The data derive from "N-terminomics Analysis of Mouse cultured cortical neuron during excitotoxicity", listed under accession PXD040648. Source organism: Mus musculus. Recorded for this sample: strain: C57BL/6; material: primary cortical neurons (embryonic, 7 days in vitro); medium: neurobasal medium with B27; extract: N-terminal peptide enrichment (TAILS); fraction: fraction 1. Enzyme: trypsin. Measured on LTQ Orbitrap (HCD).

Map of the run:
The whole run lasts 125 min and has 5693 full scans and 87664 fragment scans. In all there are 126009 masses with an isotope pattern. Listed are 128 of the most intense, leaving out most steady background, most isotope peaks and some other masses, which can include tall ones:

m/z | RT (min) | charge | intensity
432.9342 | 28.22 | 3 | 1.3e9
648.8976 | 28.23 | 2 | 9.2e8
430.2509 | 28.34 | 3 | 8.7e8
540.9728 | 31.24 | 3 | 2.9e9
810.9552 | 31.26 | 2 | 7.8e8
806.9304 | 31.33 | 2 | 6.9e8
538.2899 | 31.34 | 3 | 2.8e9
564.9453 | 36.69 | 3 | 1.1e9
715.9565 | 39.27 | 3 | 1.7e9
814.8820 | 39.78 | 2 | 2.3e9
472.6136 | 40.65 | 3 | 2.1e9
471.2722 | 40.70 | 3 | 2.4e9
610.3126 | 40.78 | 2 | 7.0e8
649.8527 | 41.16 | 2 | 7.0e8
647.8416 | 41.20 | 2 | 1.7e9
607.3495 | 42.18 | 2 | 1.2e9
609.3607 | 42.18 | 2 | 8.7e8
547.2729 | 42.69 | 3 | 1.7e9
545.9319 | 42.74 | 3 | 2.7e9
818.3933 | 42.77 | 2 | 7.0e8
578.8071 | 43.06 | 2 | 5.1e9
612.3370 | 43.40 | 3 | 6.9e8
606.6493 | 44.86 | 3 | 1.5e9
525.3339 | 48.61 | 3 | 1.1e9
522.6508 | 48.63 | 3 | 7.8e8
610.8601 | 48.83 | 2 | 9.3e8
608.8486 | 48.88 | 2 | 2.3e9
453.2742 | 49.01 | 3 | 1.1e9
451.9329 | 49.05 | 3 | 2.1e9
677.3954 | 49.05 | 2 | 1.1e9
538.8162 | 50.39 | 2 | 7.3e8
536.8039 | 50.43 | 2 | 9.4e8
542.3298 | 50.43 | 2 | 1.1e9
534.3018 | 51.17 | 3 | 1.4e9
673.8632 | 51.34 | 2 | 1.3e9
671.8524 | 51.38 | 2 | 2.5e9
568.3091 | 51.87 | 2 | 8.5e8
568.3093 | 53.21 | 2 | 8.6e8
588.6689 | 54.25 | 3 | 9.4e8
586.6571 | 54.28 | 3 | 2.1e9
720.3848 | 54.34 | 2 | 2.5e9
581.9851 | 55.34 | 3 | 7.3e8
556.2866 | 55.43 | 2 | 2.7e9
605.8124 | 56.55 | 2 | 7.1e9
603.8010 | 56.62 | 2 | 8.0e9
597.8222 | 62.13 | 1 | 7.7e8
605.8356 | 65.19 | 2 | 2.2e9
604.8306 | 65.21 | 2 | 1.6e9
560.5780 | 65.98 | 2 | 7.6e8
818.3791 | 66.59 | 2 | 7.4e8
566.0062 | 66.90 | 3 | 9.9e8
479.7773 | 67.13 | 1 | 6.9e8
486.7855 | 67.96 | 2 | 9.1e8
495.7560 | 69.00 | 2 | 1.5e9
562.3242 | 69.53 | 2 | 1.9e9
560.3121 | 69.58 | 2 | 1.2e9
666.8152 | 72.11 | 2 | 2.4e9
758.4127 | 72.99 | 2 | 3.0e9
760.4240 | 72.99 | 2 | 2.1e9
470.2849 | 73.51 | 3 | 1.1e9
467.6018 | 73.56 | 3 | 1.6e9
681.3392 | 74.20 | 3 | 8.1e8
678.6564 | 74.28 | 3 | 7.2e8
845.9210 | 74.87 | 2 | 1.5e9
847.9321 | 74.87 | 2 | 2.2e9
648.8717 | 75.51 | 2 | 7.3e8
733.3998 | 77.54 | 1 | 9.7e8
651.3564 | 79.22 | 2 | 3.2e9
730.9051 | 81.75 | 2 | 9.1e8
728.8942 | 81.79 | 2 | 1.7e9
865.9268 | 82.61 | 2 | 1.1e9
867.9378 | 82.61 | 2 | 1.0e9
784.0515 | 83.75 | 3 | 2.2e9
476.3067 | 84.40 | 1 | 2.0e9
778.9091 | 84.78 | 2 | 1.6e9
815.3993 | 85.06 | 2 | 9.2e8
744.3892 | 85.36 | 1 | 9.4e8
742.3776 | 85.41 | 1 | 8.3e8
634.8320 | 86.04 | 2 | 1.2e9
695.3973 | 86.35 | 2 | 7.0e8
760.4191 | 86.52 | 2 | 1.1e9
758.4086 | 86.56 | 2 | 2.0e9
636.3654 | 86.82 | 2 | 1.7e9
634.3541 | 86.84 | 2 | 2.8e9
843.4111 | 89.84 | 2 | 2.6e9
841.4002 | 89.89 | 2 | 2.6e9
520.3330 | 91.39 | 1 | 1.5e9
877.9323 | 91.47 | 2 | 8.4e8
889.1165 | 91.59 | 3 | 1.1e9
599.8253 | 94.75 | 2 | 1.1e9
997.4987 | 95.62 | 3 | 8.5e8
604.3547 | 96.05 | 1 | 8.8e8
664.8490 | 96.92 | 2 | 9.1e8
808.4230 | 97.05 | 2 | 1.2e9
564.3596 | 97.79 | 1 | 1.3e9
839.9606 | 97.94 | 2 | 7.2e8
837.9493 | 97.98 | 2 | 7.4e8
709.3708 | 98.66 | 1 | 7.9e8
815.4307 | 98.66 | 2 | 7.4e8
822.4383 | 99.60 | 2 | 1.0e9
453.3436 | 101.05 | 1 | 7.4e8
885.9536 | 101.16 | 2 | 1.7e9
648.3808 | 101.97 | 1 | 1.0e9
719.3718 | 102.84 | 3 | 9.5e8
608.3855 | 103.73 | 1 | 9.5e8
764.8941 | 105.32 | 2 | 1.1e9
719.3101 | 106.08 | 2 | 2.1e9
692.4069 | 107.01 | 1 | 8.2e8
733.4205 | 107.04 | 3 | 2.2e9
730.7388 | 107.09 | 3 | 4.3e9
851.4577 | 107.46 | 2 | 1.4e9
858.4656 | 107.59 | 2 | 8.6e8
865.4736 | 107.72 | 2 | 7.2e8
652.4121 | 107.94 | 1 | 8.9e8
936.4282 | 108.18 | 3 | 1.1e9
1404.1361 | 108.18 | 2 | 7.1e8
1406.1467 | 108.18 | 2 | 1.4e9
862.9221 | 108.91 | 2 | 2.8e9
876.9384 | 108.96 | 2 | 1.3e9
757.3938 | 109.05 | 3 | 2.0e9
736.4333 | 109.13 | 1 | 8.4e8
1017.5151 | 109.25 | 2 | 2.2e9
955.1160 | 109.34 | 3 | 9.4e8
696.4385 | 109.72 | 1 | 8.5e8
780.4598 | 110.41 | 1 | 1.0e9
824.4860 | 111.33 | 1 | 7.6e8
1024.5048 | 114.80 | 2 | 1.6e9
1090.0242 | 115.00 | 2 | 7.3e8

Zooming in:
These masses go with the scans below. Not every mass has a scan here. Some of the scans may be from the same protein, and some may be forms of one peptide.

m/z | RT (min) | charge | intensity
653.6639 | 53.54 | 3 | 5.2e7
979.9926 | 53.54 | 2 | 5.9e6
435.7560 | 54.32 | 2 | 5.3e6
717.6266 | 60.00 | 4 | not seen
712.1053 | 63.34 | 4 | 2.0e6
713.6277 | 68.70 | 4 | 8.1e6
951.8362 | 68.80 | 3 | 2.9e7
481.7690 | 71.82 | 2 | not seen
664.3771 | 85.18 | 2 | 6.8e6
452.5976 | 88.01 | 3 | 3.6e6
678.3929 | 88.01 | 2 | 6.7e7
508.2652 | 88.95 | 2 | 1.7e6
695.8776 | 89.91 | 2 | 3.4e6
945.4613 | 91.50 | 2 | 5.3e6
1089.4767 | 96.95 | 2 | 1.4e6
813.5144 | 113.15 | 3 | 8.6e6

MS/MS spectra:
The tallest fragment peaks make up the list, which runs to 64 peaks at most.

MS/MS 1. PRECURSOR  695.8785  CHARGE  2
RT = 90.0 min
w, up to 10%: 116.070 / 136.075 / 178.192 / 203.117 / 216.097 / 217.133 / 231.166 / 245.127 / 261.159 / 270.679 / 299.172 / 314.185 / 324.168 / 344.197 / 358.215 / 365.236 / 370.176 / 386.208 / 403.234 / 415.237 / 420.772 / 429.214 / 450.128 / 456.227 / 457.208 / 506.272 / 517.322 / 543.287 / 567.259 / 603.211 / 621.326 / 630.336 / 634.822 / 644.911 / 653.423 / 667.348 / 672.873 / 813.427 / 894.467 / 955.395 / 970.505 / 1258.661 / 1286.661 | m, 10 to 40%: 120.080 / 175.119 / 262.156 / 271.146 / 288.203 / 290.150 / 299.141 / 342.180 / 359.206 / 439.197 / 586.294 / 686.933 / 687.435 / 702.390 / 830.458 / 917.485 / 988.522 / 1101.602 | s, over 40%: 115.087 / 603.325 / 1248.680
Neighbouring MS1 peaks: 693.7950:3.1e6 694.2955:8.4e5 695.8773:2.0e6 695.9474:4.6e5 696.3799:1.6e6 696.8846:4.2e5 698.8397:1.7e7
Candidates:
- (me2)-NFLASQVPFPSR	probable
From: 3-hydroxyacyl-CoA dehydrogenase type-2 (Hsd17b10, O08756)
Identified fragments:
| m/z | ion |
|---|---|
| 115.087 | a1 |
| 120.080 | Imm-F |
| 175.119 | y1 |
| 216.097 | internal SQ |
| 245.127 | y2-17 |
| 261.159 | internal FL |
| 290.150 | b2 |
| 342.180 | y3-17 |
| 344.197 | internal VPF |
| 359.206 | y3 |
| 386.208 | b3-17 |
| 403.234 | b3 |
| 429.214 | internal PFPS |
| 506.272 | y4 |
| 543.287 | b5-18 |
| 586.294 | y5-17 |
| 603.325 | y5 |
| 702.390 | y6 |
| 813.427 | y7-17 |
| 830.458 | y7 |
| 917.485 | y8 |
| 970.505 | y9-18 |
| 988.522 | y9 |
| 1101.602 | y10 |
| 1248.680 | y11 |

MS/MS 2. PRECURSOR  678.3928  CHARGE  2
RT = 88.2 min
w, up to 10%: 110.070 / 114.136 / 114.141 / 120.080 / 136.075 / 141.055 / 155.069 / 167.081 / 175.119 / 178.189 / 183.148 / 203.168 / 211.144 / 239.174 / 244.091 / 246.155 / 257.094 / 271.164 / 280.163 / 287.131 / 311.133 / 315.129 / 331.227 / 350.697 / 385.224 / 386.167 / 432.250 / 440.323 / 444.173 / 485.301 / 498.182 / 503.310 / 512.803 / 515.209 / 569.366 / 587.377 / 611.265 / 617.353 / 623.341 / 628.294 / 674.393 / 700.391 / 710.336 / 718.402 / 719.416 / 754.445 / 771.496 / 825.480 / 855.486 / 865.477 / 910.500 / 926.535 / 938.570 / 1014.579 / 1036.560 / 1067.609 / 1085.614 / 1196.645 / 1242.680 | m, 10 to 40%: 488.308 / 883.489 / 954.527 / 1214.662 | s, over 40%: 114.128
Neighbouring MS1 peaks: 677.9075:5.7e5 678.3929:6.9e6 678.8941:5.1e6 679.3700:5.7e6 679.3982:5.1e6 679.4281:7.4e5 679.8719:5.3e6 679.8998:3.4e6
Candidates:
- (me2)-IEANEALVK(me2)ALE	probable
From: ATP synthase F(1) complex subunit delta, mitochondrial (Atp5f1d, Q9D3D9)
Identified fragments:
| m/z | ion |
|---|---|
| 114.128 | a1 |
| 244.091 | internal NE |
| 271.164 | b2 |
| 315.129 | internal EAN |
| 386.167 | internal ANEA |
| 440.323 | internal ALVK(me2) |
| 444.173 | internal EANE |
| 488.308 | y4 |
| 512.803 | b9(2+) |
| 569.366 | y5-18 |
| 587.377 | y5 |
| 771.496 | y7 |
| 1014.579 | y9 |
| 1067.609 | y10-18 |
| 1085.614 | y10 |
| 1196.645 | y11-18 |
| 1214.662 | y11 |

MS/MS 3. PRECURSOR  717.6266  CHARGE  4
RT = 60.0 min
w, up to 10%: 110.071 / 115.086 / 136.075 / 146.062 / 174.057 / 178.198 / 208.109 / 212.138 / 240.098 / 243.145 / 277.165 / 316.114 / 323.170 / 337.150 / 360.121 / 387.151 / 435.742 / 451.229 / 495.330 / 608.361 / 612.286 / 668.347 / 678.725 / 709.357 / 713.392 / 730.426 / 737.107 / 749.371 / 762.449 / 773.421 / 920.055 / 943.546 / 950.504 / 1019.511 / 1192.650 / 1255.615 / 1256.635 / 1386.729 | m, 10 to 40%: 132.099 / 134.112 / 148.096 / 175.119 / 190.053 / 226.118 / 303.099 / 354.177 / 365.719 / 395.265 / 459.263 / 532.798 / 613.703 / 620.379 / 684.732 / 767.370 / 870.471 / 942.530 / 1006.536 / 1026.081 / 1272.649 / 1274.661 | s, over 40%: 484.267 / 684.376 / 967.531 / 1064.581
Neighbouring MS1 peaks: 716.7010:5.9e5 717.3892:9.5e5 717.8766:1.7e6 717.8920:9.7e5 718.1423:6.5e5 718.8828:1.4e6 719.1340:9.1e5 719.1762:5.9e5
Candidates:
- M(ox)LK(but)PQPPQQTSQPQQPPPTQQAVAR	unlikely
From: Ataxin-2-like protein (Atxn2l, Q7TQH0), if the peptide is right
Identified fragments:
| m/z | ion |
|---|---|
| 175.119 | y1 |
| 226.118 | internal PQ |
| 323.170 | internal PQP |
| 354.177 | internal PQQ |
| 395.265 | b3-64 |
| 435.742 | y8(2+) |
| 451.229 | internal QPPQ |
| 459.263 | b3 |
| 484.267 | y9(2+) |
| 532.798 | y10(2+) |
| 620.379 | b5-64 |
| 684.376 | b5 |
| 773.421 | y7 |
| 870.471 | y8 |
| 950.504 | y9-17 |
| 967.531 | y9 |
| 1006.536 | b8 |
| 1064.581 | y10 |
| 1192.650 | y11 |
| 1386.729 | b12-64 |

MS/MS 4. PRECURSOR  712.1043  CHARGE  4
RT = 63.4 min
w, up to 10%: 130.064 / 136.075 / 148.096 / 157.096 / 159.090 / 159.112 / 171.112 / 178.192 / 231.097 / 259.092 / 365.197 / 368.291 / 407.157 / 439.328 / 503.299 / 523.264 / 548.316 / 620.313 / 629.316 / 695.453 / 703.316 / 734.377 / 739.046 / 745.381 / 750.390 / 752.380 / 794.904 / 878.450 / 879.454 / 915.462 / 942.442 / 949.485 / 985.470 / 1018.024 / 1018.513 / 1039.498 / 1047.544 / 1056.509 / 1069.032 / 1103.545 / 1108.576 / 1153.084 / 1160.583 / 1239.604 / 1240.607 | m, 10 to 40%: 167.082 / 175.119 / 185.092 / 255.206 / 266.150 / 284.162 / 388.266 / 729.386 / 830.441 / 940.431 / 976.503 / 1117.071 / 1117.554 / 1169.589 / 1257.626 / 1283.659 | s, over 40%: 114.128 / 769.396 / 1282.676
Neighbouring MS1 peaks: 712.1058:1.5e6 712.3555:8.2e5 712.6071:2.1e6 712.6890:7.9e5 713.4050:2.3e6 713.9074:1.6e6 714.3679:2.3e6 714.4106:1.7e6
Candidates:
- EEPSVAPTSTGK(me2)TFQPGSWTPEDGK(me2)R	unlikely
From: NADH dehydrogenase [ubiquinone] 1 alpha subcomplex assembly factor 2 (Ndufaf2, Q59J78), if the peptide is right
Identified fragments:
| m/z | ion |
|---|---|
| 159.090 | Imm-W |
| 175.119 | y1 |
| 231.097 | a2 |
| 259.092 | b2 |
| 266.150 | internal PSV-18 |
| 284.162 | internal PSV |
| 365.197 | y6(2+) |
| 388.266 | y3 |
| 503.299 | y4 |
| 620.313 | y11-18(2+) |
| 629.316 | y11(2+) |
| 729.386 | y6 |
| 794.904 | b15(2+) |
| 830.441 | y7 |
| 915.462 | b18(2+) |
| 1018.024 | y18(2+) |
| 1103.545 | y9 |
| 1117.071 | y20(2+) |
| 1160.583 | y10 |
| 1239.604 | y11-18 |
| 1240.607 | y11-17 |
| 1257.626 | y11 |

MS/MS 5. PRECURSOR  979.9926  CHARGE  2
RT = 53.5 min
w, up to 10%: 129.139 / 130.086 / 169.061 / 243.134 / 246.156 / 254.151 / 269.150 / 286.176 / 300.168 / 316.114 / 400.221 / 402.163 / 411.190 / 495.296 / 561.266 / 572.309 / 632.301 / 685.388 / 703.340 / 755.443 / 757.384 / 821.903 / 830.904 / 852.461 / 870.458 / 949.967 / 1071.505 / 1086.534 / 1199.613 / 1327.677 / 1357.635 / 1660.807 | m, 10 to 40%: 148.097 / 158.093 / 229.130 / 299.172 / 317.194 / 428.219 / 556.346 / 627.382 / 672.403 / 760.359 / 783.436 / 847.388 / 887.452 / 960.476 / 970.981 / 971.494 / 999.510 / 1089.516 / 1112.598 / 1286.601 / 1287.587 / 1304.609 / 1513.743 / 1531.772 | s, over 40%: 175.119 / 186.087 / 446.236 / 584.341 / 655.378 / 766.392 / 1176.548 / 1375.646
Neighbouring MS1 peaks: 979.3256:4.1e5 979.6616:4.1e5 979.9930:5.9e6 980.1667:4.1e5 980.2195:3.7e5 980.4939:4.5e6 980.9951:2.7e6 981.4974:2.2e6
Candidates:
- ANLEK(me2)AQSELSGAADEAAR	probable
From: ATP synthase F(1) complex subunit delta, mitochondrial (Atp5f1d, Q9D3D9)
Identified fragments:
| m/z | ion |
|---|---|
| 158.093 | a2 |
| 169.061 | b2-17 |
| 175.119 | y1 |
| 186.087 | b2 |
| 229.130 | y2-17 |
| 243.134 | internal LE |
| 246.156 | y2 |
| 286.176 | internal EK(me2) |
| 299.172 | b3 |
| 300.168 | y3-17 |
| 316.114 | internal ADE |
| 317.194 | y3 |
| 400.221 | a4 |
| 411.190 | b4-17 |
| 428.219 | b4 |
| 446.236 | y4 |
| 556.346 | a5 |
| 561.266 | y5 |
| 584.341 | b5 |
| 627.382 | a6 |
| 632.301 | y6 |
| 655.378 | b6 |
| 703.340 | y7 |
| 755.443 | a7 |
| 757.384 | b15(2+) |
| 760.359 | y8 |
| 766.392 | y15(2+) |
| 783.436 | b7 |
| 821.903 | b16(2+) |
| 830.904 | y16(2+) |
| 847.388 | y9 |
| 852.461 | b8-18 |
| 887.452 | y17(2+) |
| 960.476 | y10 |
| 970.981 | p-18(2+) |
| 999.510 | b9 |
| 1071.505 | y11-18 |
| 1089.516 | y11 |
| 1112.598 | b10 |
| 1176.548 | y12 |
| 1286.601 | y13-18 |
| 1287.587 | y13-17 |
| 1304.609 | y13 |
| 1327.677 | b13 |
| 1357.635 | y14-18 |
| 1375.646 | y14 |
| 1513.743 | b15 |
| 1531.772 | y15 |
| 1660.807 | y16 |

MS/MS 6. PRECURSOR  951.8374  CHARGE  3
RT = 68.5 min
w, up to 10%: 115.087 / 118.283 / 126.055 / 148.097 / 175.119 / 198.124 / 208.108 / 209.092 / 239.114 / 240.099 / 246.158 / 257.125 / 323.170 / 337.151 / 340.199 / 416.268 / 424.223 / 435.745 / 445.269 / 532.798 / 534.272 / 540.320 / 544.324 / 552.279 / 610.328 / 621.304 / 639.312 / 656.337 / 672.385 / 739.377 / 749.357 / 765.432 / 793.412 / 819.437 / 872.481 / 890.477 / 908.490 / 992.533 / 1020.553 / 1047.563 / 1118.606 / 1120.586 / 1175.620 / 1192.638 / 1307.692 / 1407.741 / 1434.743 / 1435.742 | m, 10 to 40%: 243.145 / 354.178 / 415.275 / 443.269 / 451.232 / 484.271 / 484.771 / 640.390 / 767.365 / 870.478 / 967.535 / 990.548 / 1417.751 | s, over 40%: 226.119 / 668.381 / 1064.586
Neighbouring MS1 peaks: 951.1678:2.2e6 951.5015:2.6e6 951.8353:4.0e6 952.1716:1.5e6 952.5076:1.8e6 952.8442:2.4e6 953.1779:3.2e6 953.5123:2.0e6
Candidates:
- (me2)-M(ox)LK(me2)PQPPQQTSQPQQPPPTQQAVAR	possible
From: Ataxin-2-like protein (Atxn2l, Q7TQH0), if the peptide is right
Identified fragments:
| m/z | ion |
|---|---|
| 175.119 | y1 |
| 246.158 | y2 |
| 323.170 | internal PQP |
| 354.178 | internal PQQ |
| 416.268 | y4 |
| 424.223 | internal PPTQ |
| 435.745 | y8(2+) |
| 451.232 | internal QPPQ |
| 484.271 | y9(2+) |
| 484.771 | y9(2+) M+1 |
| 532.798 | y10(2+) |
| 544.324 | y5 |
| 552.279 | internal PPQQT |
| 639.312 | internal PPQQTS |
| 672.385 | y6 |
| 870.478 | y8 |
| 967.535 | y9 |
| 992.533 | b17(2+) |
| 1047.563 | y10-17 |
| 1064.586 | y10 |
| 1175.620 | y11-17 |
| 1192.638 | y11 |
| 1417.751 | y13 |

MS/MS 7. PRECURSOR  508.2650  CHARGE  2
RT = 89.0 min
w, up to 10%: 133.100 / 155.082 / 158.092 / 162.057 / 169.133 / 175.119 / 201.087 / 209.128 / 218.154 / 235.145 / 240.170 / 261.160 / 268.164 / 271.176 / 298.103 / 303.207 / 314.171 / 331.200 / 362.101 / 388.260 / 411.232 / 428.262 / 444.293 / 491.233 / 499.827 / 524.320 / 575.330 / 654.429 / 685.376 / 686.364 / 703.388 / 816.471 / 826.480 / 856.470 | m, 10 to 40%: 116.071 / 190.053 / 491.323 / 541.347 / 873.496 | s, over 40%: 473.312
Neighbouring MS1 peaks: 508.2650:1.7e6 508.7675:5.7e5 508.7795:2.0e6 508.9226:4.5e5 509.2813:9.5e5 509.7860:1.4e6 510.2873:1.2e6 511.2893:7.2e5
Candidates:
- (ac)-M(ox)GDLPGLVR	confident
From: CB1 cannabinoid receptor-interacting protein 1 (Cnrip1, Q5M8N0)
Identified fragments:
| m/z | ion |
|---|---|
| 158.092 | y1-17 |
| 162.057 | a1 |
| 175.119 | y1 |
| 190.053 | b1 |
| 271.176 | y5(2+) |
| 298.103 | b3-64 |
| 362.101 | b3 |
| 444.293 | y4 |
| 524.320 | y5-17 |
| 541.347 | y5 |
| 654.429 | y6 |
| 826.480 | y8 |

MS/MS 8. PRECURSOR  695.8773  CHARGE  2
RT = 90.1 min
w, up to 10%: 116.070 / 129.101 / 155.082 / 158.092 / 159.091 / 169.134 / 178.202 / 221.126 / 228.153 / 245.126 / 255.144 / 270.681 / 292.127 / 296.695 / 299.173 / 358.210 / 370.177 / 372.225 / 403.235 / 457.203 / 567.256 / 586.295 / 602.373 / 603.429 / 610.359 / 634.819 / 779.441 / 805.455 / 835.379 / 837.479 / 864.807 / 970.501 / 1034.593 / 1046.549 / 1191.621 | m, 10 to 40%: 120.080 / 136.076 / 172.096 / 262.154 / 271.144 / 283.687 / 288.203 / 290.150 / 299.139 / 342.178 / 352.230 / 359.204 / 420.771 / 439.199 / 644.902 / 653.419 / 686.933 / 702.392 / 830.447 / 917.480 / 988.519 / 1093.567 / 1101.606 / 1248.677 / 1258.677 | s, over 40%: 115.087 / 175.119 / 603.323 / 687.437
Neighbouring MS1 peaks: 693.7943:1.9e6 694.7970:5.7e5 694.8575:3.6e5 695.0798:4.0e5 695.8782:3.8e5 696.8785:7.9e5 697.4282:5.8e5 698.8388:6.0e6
The same precursor as scan 1 and at about the same time. The peaks in common include that scan's y3, y5, y6, y7, y8, y9, y10 and y11.
Candidates:
- (me2)-NFLASQVPFPSR	probable
From: 3-hydroxyacyl-CoA dehydrogenase type-2 (Hsd17b10, O08756)
Identified fragments:
| m/z | ion |
|---|---|
| 115.087 | a1 |
| 120.080 | Imm-F |
| 158.092 | y1-17 |
| 175.119 | y1 |
| 245.126 | y2-17 |
| 262.154 | y2 |
| 290.150 | b2 |
| 342.178 | y3-17 |
| 359.204 | y3 |
| 403.235 | b3 |
| 586.295 | y5-17 |
| 603.323 | y5 |
| 702.392 | y6 |
| 830.447 | y7 |
| 917.480 | y8 |
| 970.501 | y9-18 |
| 988.519 | y9 |
| 1101.606 | y10 |
| 1248.677 | y11 |

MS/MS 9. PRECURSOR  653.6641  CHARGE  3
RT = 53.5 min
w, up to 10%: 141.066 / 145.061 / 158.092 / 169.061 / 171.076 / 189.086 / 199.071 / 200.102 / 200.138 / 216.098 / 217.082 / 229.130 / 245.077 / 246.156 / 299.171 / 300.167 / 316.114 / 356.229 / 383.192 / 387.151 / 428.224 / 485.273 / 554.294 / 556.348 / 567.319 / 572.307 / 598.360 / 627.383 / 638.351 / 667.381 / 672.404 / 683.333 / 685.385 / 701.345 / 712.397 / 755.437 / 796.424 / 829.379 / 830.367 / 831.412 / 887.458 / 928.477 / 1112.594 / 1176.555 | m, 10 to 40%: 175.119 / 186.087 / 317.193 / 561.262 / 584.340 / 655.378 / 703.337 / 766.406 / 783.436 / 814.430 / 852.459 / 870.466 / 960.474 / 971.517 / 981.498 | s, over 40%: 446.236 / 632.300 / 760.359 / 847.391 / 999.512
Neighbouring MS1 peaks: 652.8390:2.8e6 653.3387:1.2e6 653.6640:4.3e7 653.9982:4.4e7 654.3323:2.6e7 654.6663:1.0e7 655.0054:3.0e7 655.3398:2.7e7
Same neutral mass as scan 5, in a different charge state and at about the same time. The peaks in common include that scan's y5, y6, y7, y8, y9, y10, y12 and y17(2+).
Candidates:
- ANLEK(me2)AQSELSGAADEAAR	probable
From: ATP synthase F(1) complex subunit delta, mitochondrial (Atp5f1d, Q9D3D9)
Identified fragments:
| m/z | ion |
|---|---|
| 145.061 | internal SG |
| 158.092 | a2 |
| 169.061 | b2-17 |
| 175.119 | y1 |
| 186.087 | b2 |
| 189.086 | internal SE-28 |
| 199.071 | internal SE-18 |
| 200.102 | internal AQ |
| 216.098 | internal QS |
| 217.082 | internal SE |
| 229.130 | y2-17 |
| 245.077 | internal DE |
| 246.156 | y2 |
| 299.171 | b3 |
| 300.167 | y3-17 |
| 316.114 | internal ADE |
| 317.193 | y3 |
| 356.229 | internal K(me2)AQ |
| 387.151 | internal AADE |
| 428.224 | y4-18 |
| 446.236 | y4 |
| 485.273 | internal EK(me2)AQ |
| 556.348 | a5 |
| 561.262 | y5 |
| 567.319 | b5-17 |
| 584.340 | b5 |
| 627.383 | a6 |
| 632.300 | y6 |
| 638.351 | b6-17 |
| 655.378 | b6 |
| 703.337 | y7 |
| 755.437 | a7 |
| 760.359 | y8 |
| 766.406 | b7-17 |
| 783.436 | b7 |
| 829.379 | y9-18 |
| 830.367 | y9-17 |
| 847.391 | y9 |
| 852.459 | b8-18 |
| 870.466 | b8 |
| 887.458 | y17(2+) |
| 960.474 | y10 |
| 971.517 | a9 |
| 981.498 | b9-18 |
| 999.512 | b9 |
| 1112.594 | b10 |
| 1176.555 | y12 |

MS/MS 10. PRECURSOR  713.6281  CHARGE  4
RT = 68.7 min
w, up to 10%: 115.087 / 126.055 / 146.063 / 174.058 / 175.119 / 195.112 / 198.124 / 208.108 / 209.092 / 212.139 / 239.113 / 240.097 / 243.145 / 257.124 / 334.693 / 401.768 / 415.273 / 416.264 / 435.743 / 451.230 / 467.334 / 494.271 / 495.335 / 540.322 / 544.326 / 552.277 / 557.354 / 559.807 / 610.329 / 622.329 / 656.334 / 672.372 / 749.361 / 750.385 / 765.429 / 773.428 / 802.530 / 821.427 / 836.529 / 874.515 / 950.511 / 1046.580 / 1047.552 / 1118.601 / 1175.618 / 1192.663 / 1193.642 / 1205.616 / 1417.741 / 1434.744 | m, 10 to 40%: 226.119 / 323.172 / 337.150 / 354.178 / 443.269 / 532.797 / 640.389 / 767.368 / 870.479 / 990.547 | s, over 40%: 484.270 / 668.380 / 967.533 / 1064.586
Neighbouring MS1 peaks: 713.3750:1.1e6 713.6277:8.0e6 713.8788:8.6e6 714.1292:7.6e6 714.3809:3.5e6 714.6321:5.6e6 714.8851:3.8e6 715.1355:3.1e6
Candidates:
- MLK(but)PQPPQQTSQPQQPPPTQQAVAR	unlikely
From: Ataxin-2-like protein (Atxn2l, Q7TQH0), if the peptide is right
Identified fragments:
| m/z | ion |
|---|---|
| 175.119 | y1 |
| 195.112 | internal PP |
| 198.124 | internal PQ-28 |
| 226.119 | internal PQ |
| 257.124 | internal QQ |
| 323.172 | internal PQP |
| 334.693 | b5(2+) |
| 354.178 | internal PQQ |
| 415.273 | a3 |
| 416.264 | y4 |
| 435.743 | y8(2+) |
| 443.269 | b3 |
| 451.230 | internal QPPQ |
| 484.270 | y9(2+) |
| 532.797 | y10(2+) |
| 540.322 | b4 |
| 544.326 | y5 |
| 552.277 | internal PPQQT |
| 559.807 | b9(2+) |
| 610.329 | b10(2+) |
| 640.389 | a5 |
| 668.380 | b5 |
| 672.372 | y6 |
| 765.429 | b6 |
| 773.428 | y7 |
| 821.427 | b14-18(2+) |
| 870.479 | y8 |
| 950.511 | y9-17 |
| 967.533 | y9 |
| 990.547 | b8 |
| 1046.580 | y10-18 |
| 1047.552 | y10-17 |
| 1064.586 | y10 |
| 1118.601 | b9 |
| 1175.618 | y11-17 |
| 1417.741 | y13 |
| 1434.744 | b12 |

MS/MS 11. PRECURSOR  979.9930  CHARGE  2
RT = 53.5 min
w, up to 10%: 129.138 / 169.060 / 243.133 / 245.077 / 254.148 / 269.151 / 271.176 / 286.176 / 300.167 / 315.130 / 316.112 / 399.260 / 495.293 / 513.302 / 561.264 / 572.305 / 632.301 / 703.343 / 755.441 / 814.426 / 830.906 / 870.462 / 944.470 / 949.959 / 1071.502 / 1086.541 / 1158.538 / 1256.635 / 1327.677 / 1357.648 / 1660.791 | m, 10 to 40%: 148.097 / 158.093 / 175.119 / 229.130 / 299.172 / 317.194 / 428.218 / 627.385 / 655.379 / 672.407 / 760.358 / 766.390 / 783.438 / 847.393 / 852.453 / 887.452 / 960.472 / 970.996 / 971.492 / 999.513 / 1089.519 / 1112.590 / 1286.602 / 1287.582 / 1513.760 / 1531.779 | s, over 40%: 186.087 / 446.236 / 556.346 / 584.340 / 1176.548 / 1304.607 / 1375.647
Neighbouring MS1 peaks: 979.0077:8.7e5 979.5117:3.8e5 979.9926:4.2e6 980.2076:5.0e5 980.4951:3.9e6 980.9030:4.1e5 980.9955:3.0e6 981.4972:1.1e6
Same precursor as scan 5 and at about the same time. The peaks in common include scan 5's y11, y12, y13, y14, y15, y15(2+), y16(2+) and y17(2+).
Candidates:
- ANLEK(me2)AQSELSGAADEAAR	probable
From: ATP synthase F(1) complex subunit delta, mitochondrial (Atp5f1d, Q9D3D9)
Identified fragments:
| m/z | ion |
|---|---|
| 158.093 | a2 |
| 169.060 | b2-17 |
| 175.119 | y1 |
| 186.087 | b2 |
| 229.130 | y2-17 |
| 243.133 | internal LE |
| 245.077 | internal DE |
| 271.176 | a3 |
| 286.176 | internal EK(me2) |
| 299.172 | b3 |
| 300.167 | y3-17 |
| 315.130 | internal GAAD |
| 316.112 | internal ADE |
| 317.194 | y3 |
| 399.260 | internal LEK(me2) |
| 428.218 | b4 |
| 446.236 | y4 |
| 513.302 | internal NLEK(me2) |
| 556.346 | a5 |
| 561.264 | y5 |
| 584.340 | b5 |
| 627.385 | a6 |
| 632.301 | y6 |
| 655.379 | b6 |
| 703.343 | y7 |
| 755.441 | a7 |
| 760.358 | y8 |
| 766.390 | y15(2+) |
| 783.438 | b7 |
| 830.906 | y16(2+) |
| 847.393 | y9 |
| 852.453 | b8-18 |
| 870.462 | b8 |
| 887.452 | y17(2+) |
| 944.470 | y18(2+) |
| 960.472 | y10 |
| 970.996 | p-18(2+) |
| 971.492 | p-17(2+) |
| 999.513 | b9 |
| 1071.502 | y11-18 |
| 1089.519 | y11 |
| 1112.590 | b10 |
| 1158.538 | y12-18 |
| 1176.548 | y12 |
| 1256.635 | b12 |
| 1286.602 | y13-18 |
| 1287.582 | y13-17 |
| 1304.607 | y13 |
| 1327.677 | b13 |
| 1357.648 | y14-18 |
| 1375.647 | y14 |
| 1513.760 | b15 |
| 1531.779 | y15 |

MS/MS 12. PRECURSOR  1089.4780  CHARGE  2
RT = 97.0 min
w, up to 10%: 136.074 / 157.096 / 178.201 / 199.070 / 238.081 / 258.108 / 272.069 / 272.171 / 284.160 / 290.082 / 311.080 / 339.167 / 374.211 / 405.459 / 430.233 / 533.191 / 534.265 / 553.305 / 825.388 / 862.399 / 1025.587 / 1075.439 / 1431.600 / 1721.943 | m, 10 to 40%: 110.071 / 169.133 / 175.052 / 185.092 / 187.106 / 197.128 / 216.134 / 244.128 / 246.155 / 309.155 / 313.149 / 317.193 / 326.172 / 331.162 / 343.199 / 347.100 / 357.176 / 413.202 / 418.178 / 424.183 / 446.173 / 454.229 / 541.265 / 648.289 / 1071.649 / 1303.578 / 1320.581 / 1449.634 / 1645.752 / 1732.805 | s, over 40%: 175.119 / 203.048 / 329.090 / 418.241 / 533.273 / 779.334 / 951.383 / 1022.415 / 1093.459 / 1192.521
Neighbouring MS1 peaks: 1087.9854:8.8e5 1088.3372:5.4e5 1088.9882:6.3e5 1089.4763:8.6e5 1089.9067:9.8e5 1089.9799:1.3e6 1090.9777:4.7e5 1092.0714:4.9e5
Candidates:
- (ac)-C(cam)SGVSPVEQVAAGDMDDTAAR	confident
From: Dipeptidyl peptidase 9 (Dpp9, Q8BVG4)
Identified fragments:
| m/z | ion |
|---|---|
| 157.096 | internal GV |
| 169.133 | internal PV-28 |
| 175.052 | a1 |
| 175.119 | y1 |
| 185.092 | internal SP |
| 187.106 | internal VS |
| 197.128 | internal PV |
| 203.048 | b1 |
| 244.128 | internal SGV |
| 246.155 | y2 |
| 258.108 | internal EQ |
| 272.069 | b2-18 |
| 284.160 | internal VSP |
| 290.082 | b2 |
| 317.193 | y3 |
| 326.172 | internal PVE |
| 329.090 | b3-18 |
| 331.162 | internal SGVS |
| 339.167 | internal VEQ-18 |
| 347.100 | b3 |
| 357.176 | internal VEQ |
| 413.202 | internal SPVE |
| 418.178 | a4 |
| 418.241 | y4 |
| 446.173 | b4 |
| 454.229 | internal PVEQ |
| 533.273 | y5 |
| 648.289 | y6 |
| 779.334 | y7 |
| 951.383 | y9 |
| 1022.415 | y10 |
| 1075.439 | y11-18 |
| 1093.459 | y11 |
| 1192.521 | y12 |
| 1303.578 | y13-17 |
| 1320.581 | y13 |
| 1431.600 | y14-18 |
| 1449.634 | y14 |
| 1645.752 | y16 |
| 1732.805 | y17 |

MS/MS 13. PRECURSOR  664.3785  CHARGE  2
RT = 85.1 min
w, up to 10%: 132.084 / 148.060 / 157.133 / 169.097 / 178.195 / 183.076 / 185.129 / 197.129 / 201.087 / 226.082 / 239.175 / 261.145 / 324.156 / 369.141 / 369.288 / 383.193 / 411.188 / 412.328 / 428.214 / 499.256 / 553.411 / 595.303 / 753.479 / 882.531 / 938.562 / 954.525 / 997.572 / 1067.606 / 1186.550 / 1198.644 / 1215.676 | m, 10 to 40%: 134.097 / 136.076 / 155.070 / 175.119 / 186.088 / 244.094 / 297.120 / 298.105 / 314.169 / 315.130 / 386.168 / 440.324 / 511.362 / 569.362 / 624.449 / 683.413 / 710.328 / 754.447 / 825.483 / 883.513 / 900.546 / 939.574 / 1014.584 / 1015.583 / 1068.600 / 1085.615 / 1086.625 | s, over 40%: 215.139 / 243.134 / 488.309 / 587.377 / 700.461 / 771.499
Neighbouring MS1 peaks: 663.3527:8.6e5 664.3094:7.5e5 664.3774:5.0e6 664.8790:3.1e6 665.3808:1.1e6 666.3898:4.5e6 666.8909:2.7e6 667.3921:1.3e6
Relative to scan 2, the neutral mass is about 28.03 Da lighter. The peaks in common include scan 2's y4, y5, y7, y9 and y10. Shifted by that mass: scan 2's b2 to 243.134.
Candidates:
- IEANEALVK(me2)ALE	probable
From: ATP synthase F(1) complex subunit delta, mitochondrial (Atp5f1d, Q9D3D9)
Identified fragments:
| m/z | ion |
|---|---|
| 148.060 | y1 |
| 157.133 | internal AL-28 |
| 183.076 | internal EA-18 |
| 185.129 | internal AL |
| 186.088 | internal AN |
| 201.087 | internal EA |
| 215.139 | a2 |
| 226.082 | internal NE-18 |
| 243.134 | b2 |
| 244.094 | internal NE |
| 261.145 | y2 |
| 297.120 | internal EAN-18 |
| 314.169 | b3 |
| 315.130 | internal EAN |
| 369.288 | internal LVK(me2) |
| 386.168 | internal ANEA |
| 411.188 | b4-17 |
| 428.214 | b4 |
| 440.324 | internal ALVK(me2) |
| 488.309 | y4 |
| 569.362 | y5-18 |
| 587.377 | y5 |
| 700.461 | y6 |
| 771.499 | y7 |
| 882.531 | y8-18 |
| 883.513 | y8-17 |
| 900.546 | y8 |
| 1014.584 | y9 |
| 1015.583 | y9 M+1 |
| 1067.606 | b10 |
| 1068.600 | y10-17 |
| 1085.615 | y10 |
| 1086.625 | y10 M+1 |

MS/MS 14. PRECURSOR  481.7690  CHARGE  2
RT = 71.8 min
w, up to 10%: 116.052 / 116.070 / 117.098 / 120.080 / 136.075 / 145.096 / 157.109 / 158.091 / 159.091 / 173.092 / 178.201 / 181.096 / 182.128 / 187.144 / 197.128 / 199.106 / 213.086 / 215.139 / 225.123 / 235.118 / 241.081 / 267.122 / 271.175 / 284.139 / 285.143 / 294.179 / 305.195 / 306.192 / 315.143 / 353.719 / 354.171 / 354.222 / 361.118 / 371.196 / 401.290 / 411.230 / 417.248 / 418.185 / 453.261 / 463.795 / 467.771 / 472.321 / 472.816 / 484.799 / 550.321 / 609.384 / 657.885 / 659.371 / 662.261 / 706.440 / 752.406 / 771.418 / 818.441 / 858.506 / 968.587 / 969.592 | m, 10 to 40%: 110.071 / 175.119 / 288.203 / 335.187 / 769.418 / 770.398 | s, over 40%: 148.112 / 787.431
Candidates:
- (me2)-FQLEELR	probable
From: Ataxin-2-like protein (Atxn2l, Q7TQH0)
Identified fragments:
| m/z | ion |
|---|---|
| 120.080 | Imm-F |
| 148.112 | a1 |
| 157.109 | y1-18 |
| 158.091 | y1-17 |
| 175.119 | y1 |
| 271.175 | y2-17 |
| 288.203 | y2 |
| 417.248 | b3 |
| 659.371 | y5 |
| 769.418 | y6-18 |
| 770.398 | b6-18 |
| 787.431 | y6 |

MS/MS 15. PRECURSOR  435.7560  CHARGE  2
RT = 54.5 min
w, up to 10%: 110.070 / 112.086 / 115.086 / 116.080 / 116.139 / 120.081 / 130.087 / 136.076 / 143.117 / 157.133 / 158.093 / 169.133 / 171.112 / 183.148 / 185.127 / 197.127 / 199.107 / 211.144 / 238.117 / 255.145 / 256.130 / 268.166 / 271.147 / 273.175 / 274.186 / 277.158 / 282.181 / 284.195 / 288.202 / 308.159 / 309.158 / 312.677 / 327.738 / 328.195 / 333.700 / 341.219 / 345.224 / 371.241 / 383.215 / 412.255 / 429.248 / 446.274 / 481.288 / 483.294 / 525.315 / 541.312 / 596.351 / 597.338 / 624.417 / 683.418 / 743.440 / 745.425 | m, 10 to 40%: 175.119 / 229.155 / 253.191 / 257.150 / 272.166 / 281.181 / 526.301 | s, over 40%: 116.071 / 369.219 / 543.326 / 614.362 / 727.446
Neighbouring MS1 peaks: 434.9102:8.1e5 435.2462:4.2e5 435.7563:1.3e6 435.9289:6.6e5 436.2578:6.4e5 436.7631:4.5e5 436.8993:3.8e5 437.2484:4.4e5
Candidates:
- (me2)-DLAPTGIR	probable
From: 3-hydroxyacyl-CoA dehydrogenase type-2 (Hsd17b10, O08756)
Identified fragments:
| m/z | ion |
|---|---|
| 112.086 | Imm-R-17 |
| 116.071 | a1 |
| 143.117 | internal GI-28 |
| 157.133 | internal LA-28 |
| 158.093 | y1-17 |
| 171.112 | internal GI |
| 175.119 | y1 |
| 185.127 | internal LA |
| 199.107 | internal PT |
| 229.155 | a2 |
| 238.117 | internal PTG-18 |
| 256.130 | internal PTG |
| 257.150 | b2 |
| 272.166 | y5(2+) |
| 282.181 | internal LAP |
| 288.202 | y2 |
| 328.195 | y3-17 |
| 345.224 | y3 |
| 429.248 | y4-17 |
| 446.274 | y4 |
| 525.315 | y5-18 |
| 526.301 | y5-17 |
| 543.326 | y5 |
| 596.351 | y6-18 |
| 597.338 | y6-17 |
| 614.362 | y6 |
| 727.446 | y7 |

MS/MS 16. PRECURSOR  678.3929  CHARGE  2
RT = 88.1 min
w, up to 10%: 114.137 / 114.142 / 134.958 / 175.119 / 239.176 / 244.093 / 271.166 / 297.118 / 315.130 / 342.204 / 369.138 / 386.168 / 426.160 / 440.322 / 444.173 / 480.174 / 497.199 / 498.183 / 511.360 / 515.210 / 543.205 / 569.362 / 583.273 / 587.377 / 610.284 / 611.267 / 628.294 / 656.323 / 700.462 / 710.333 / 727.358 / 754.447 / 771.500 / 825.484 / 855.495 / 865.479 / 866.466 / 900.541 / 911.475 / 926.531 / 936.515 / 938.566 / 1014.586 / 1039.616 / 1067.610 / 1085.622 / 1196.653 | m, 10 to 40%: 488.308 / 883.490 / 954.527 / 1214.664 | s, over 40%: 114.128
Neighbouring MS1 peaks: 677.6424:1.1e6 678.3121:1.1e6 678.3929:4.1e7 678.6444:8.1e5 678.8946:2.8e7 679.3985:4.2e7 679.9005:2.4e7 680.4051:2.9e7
The same precursor as scan 2 and at about the same time. Recurring here: that scan's b2, y4, y5, y7, y9, y10 and y11.
Candidates:
- (me2)-IEANEALVK(me2)ALE	probable
From: ATP synthase F(1) complex subunit delta, mitochondrial (Atp5f1d, Q9D3D9)
Identified fragments:
| m/z | ion |
|---|---|
| 114.128 | a1 |
| 244.093 | internal NE |
| 271.166 | b2 |
| 297.118 | internal EAN-18 |
| 315.130 | internal EAN |
| 342.204 | b3 |
| 386.168 | internal ANEA |
| 440.322 | internal ALVK(me2) |
| 444.173 | internal EANE |
| 488.308 | y4 |
| 569.362 | y5-18 |
| 587.377 | y5 |
| 656.323 | b6 |
| 700.462 | y6 |
| 771.500 | y7 |
| 900.541 | y8 |
| 1014.586 | y9 |
| 1067.610 | y10-18 |
| 1085.622 | y10 |
| 1196.653 | y11-18 |
| 1214.664 | y11 |

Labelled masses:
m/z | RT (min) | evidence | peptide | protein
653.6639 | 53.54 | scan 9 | ANLEK(me2)AQSELSGAADEAAR | Atp5f1d
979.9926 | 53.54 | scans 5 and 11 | ANLEK(me2)AQSELSGAADEAAR | Atp5f1d
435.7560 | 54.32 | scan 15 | (me2)-DLAPTGIR | Hsd17b10
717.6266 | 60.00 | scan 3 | M(ox)LK(but)PQPPQQTSQPQQPPPTQQAVAR (only a guess) | Atxn2l, if the peptide is right
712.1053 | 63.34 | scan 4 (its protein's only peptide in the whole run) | EEPSVAPTSTGK(me2)TFQPGSWTPEDGK(me2)R (only a guess) | Ndufaf2, if the peptide is right (rests on one peptide)
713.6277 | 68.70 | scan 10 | MLK(but)PQPPQQTSQPQQPPPTQQAVAR (only a guess) | Atxn2l, if the peptide is right
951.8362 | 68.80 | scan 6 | (me2)-M(ox)LK(me2)PQPPQQTSQPQQPPPTQQAVAR (only a guess) | Atxn2l, if the peptide is right
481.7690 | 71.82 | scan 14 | (me2)-FQLEELR | Atxn2l
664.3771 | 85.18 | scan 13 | IEANEALVK(me2)ALE | Atp5f1d
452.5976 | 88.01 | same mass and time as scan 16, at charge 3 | (me2)-IEANEALVK(me2)ALE | Atp5f1d
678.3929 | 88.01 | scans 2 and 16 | (me2)-IEANEALVK(me2)ALE | Atp5f1d
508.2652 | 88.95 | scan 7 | (ac)-M(ox)GDLPGLVR | Cnrip1
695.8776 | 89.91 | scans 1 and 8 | (me2)-NFLASQVPFPSR | Hsd17b10
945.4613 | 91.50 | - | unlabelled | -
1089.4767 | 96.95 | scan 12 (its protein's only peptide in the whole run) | (ac)-C(cam)SGVSPVEQVAAGDMDDTAAR | Dpp9 (rests on one peptide)
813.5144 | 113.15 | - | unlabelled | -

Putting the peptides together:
- Scans 1, 8 and 15: 2 peptides of 3-hydroxyacyl-CoA dehydrogenase type-2 (Hsd17b10, O08756). These scans cover residues 185-192 and 215-226 of its 261 residues.
- Scans 2, 5, 9, 11, 13 and 16: 2 peptides of ATP synthase F(1) complex subunit delta, mitochondrial (Atp5f1d, Q9D3D9). These scans cover residues 132-150 and 157-168 of its 168 residues.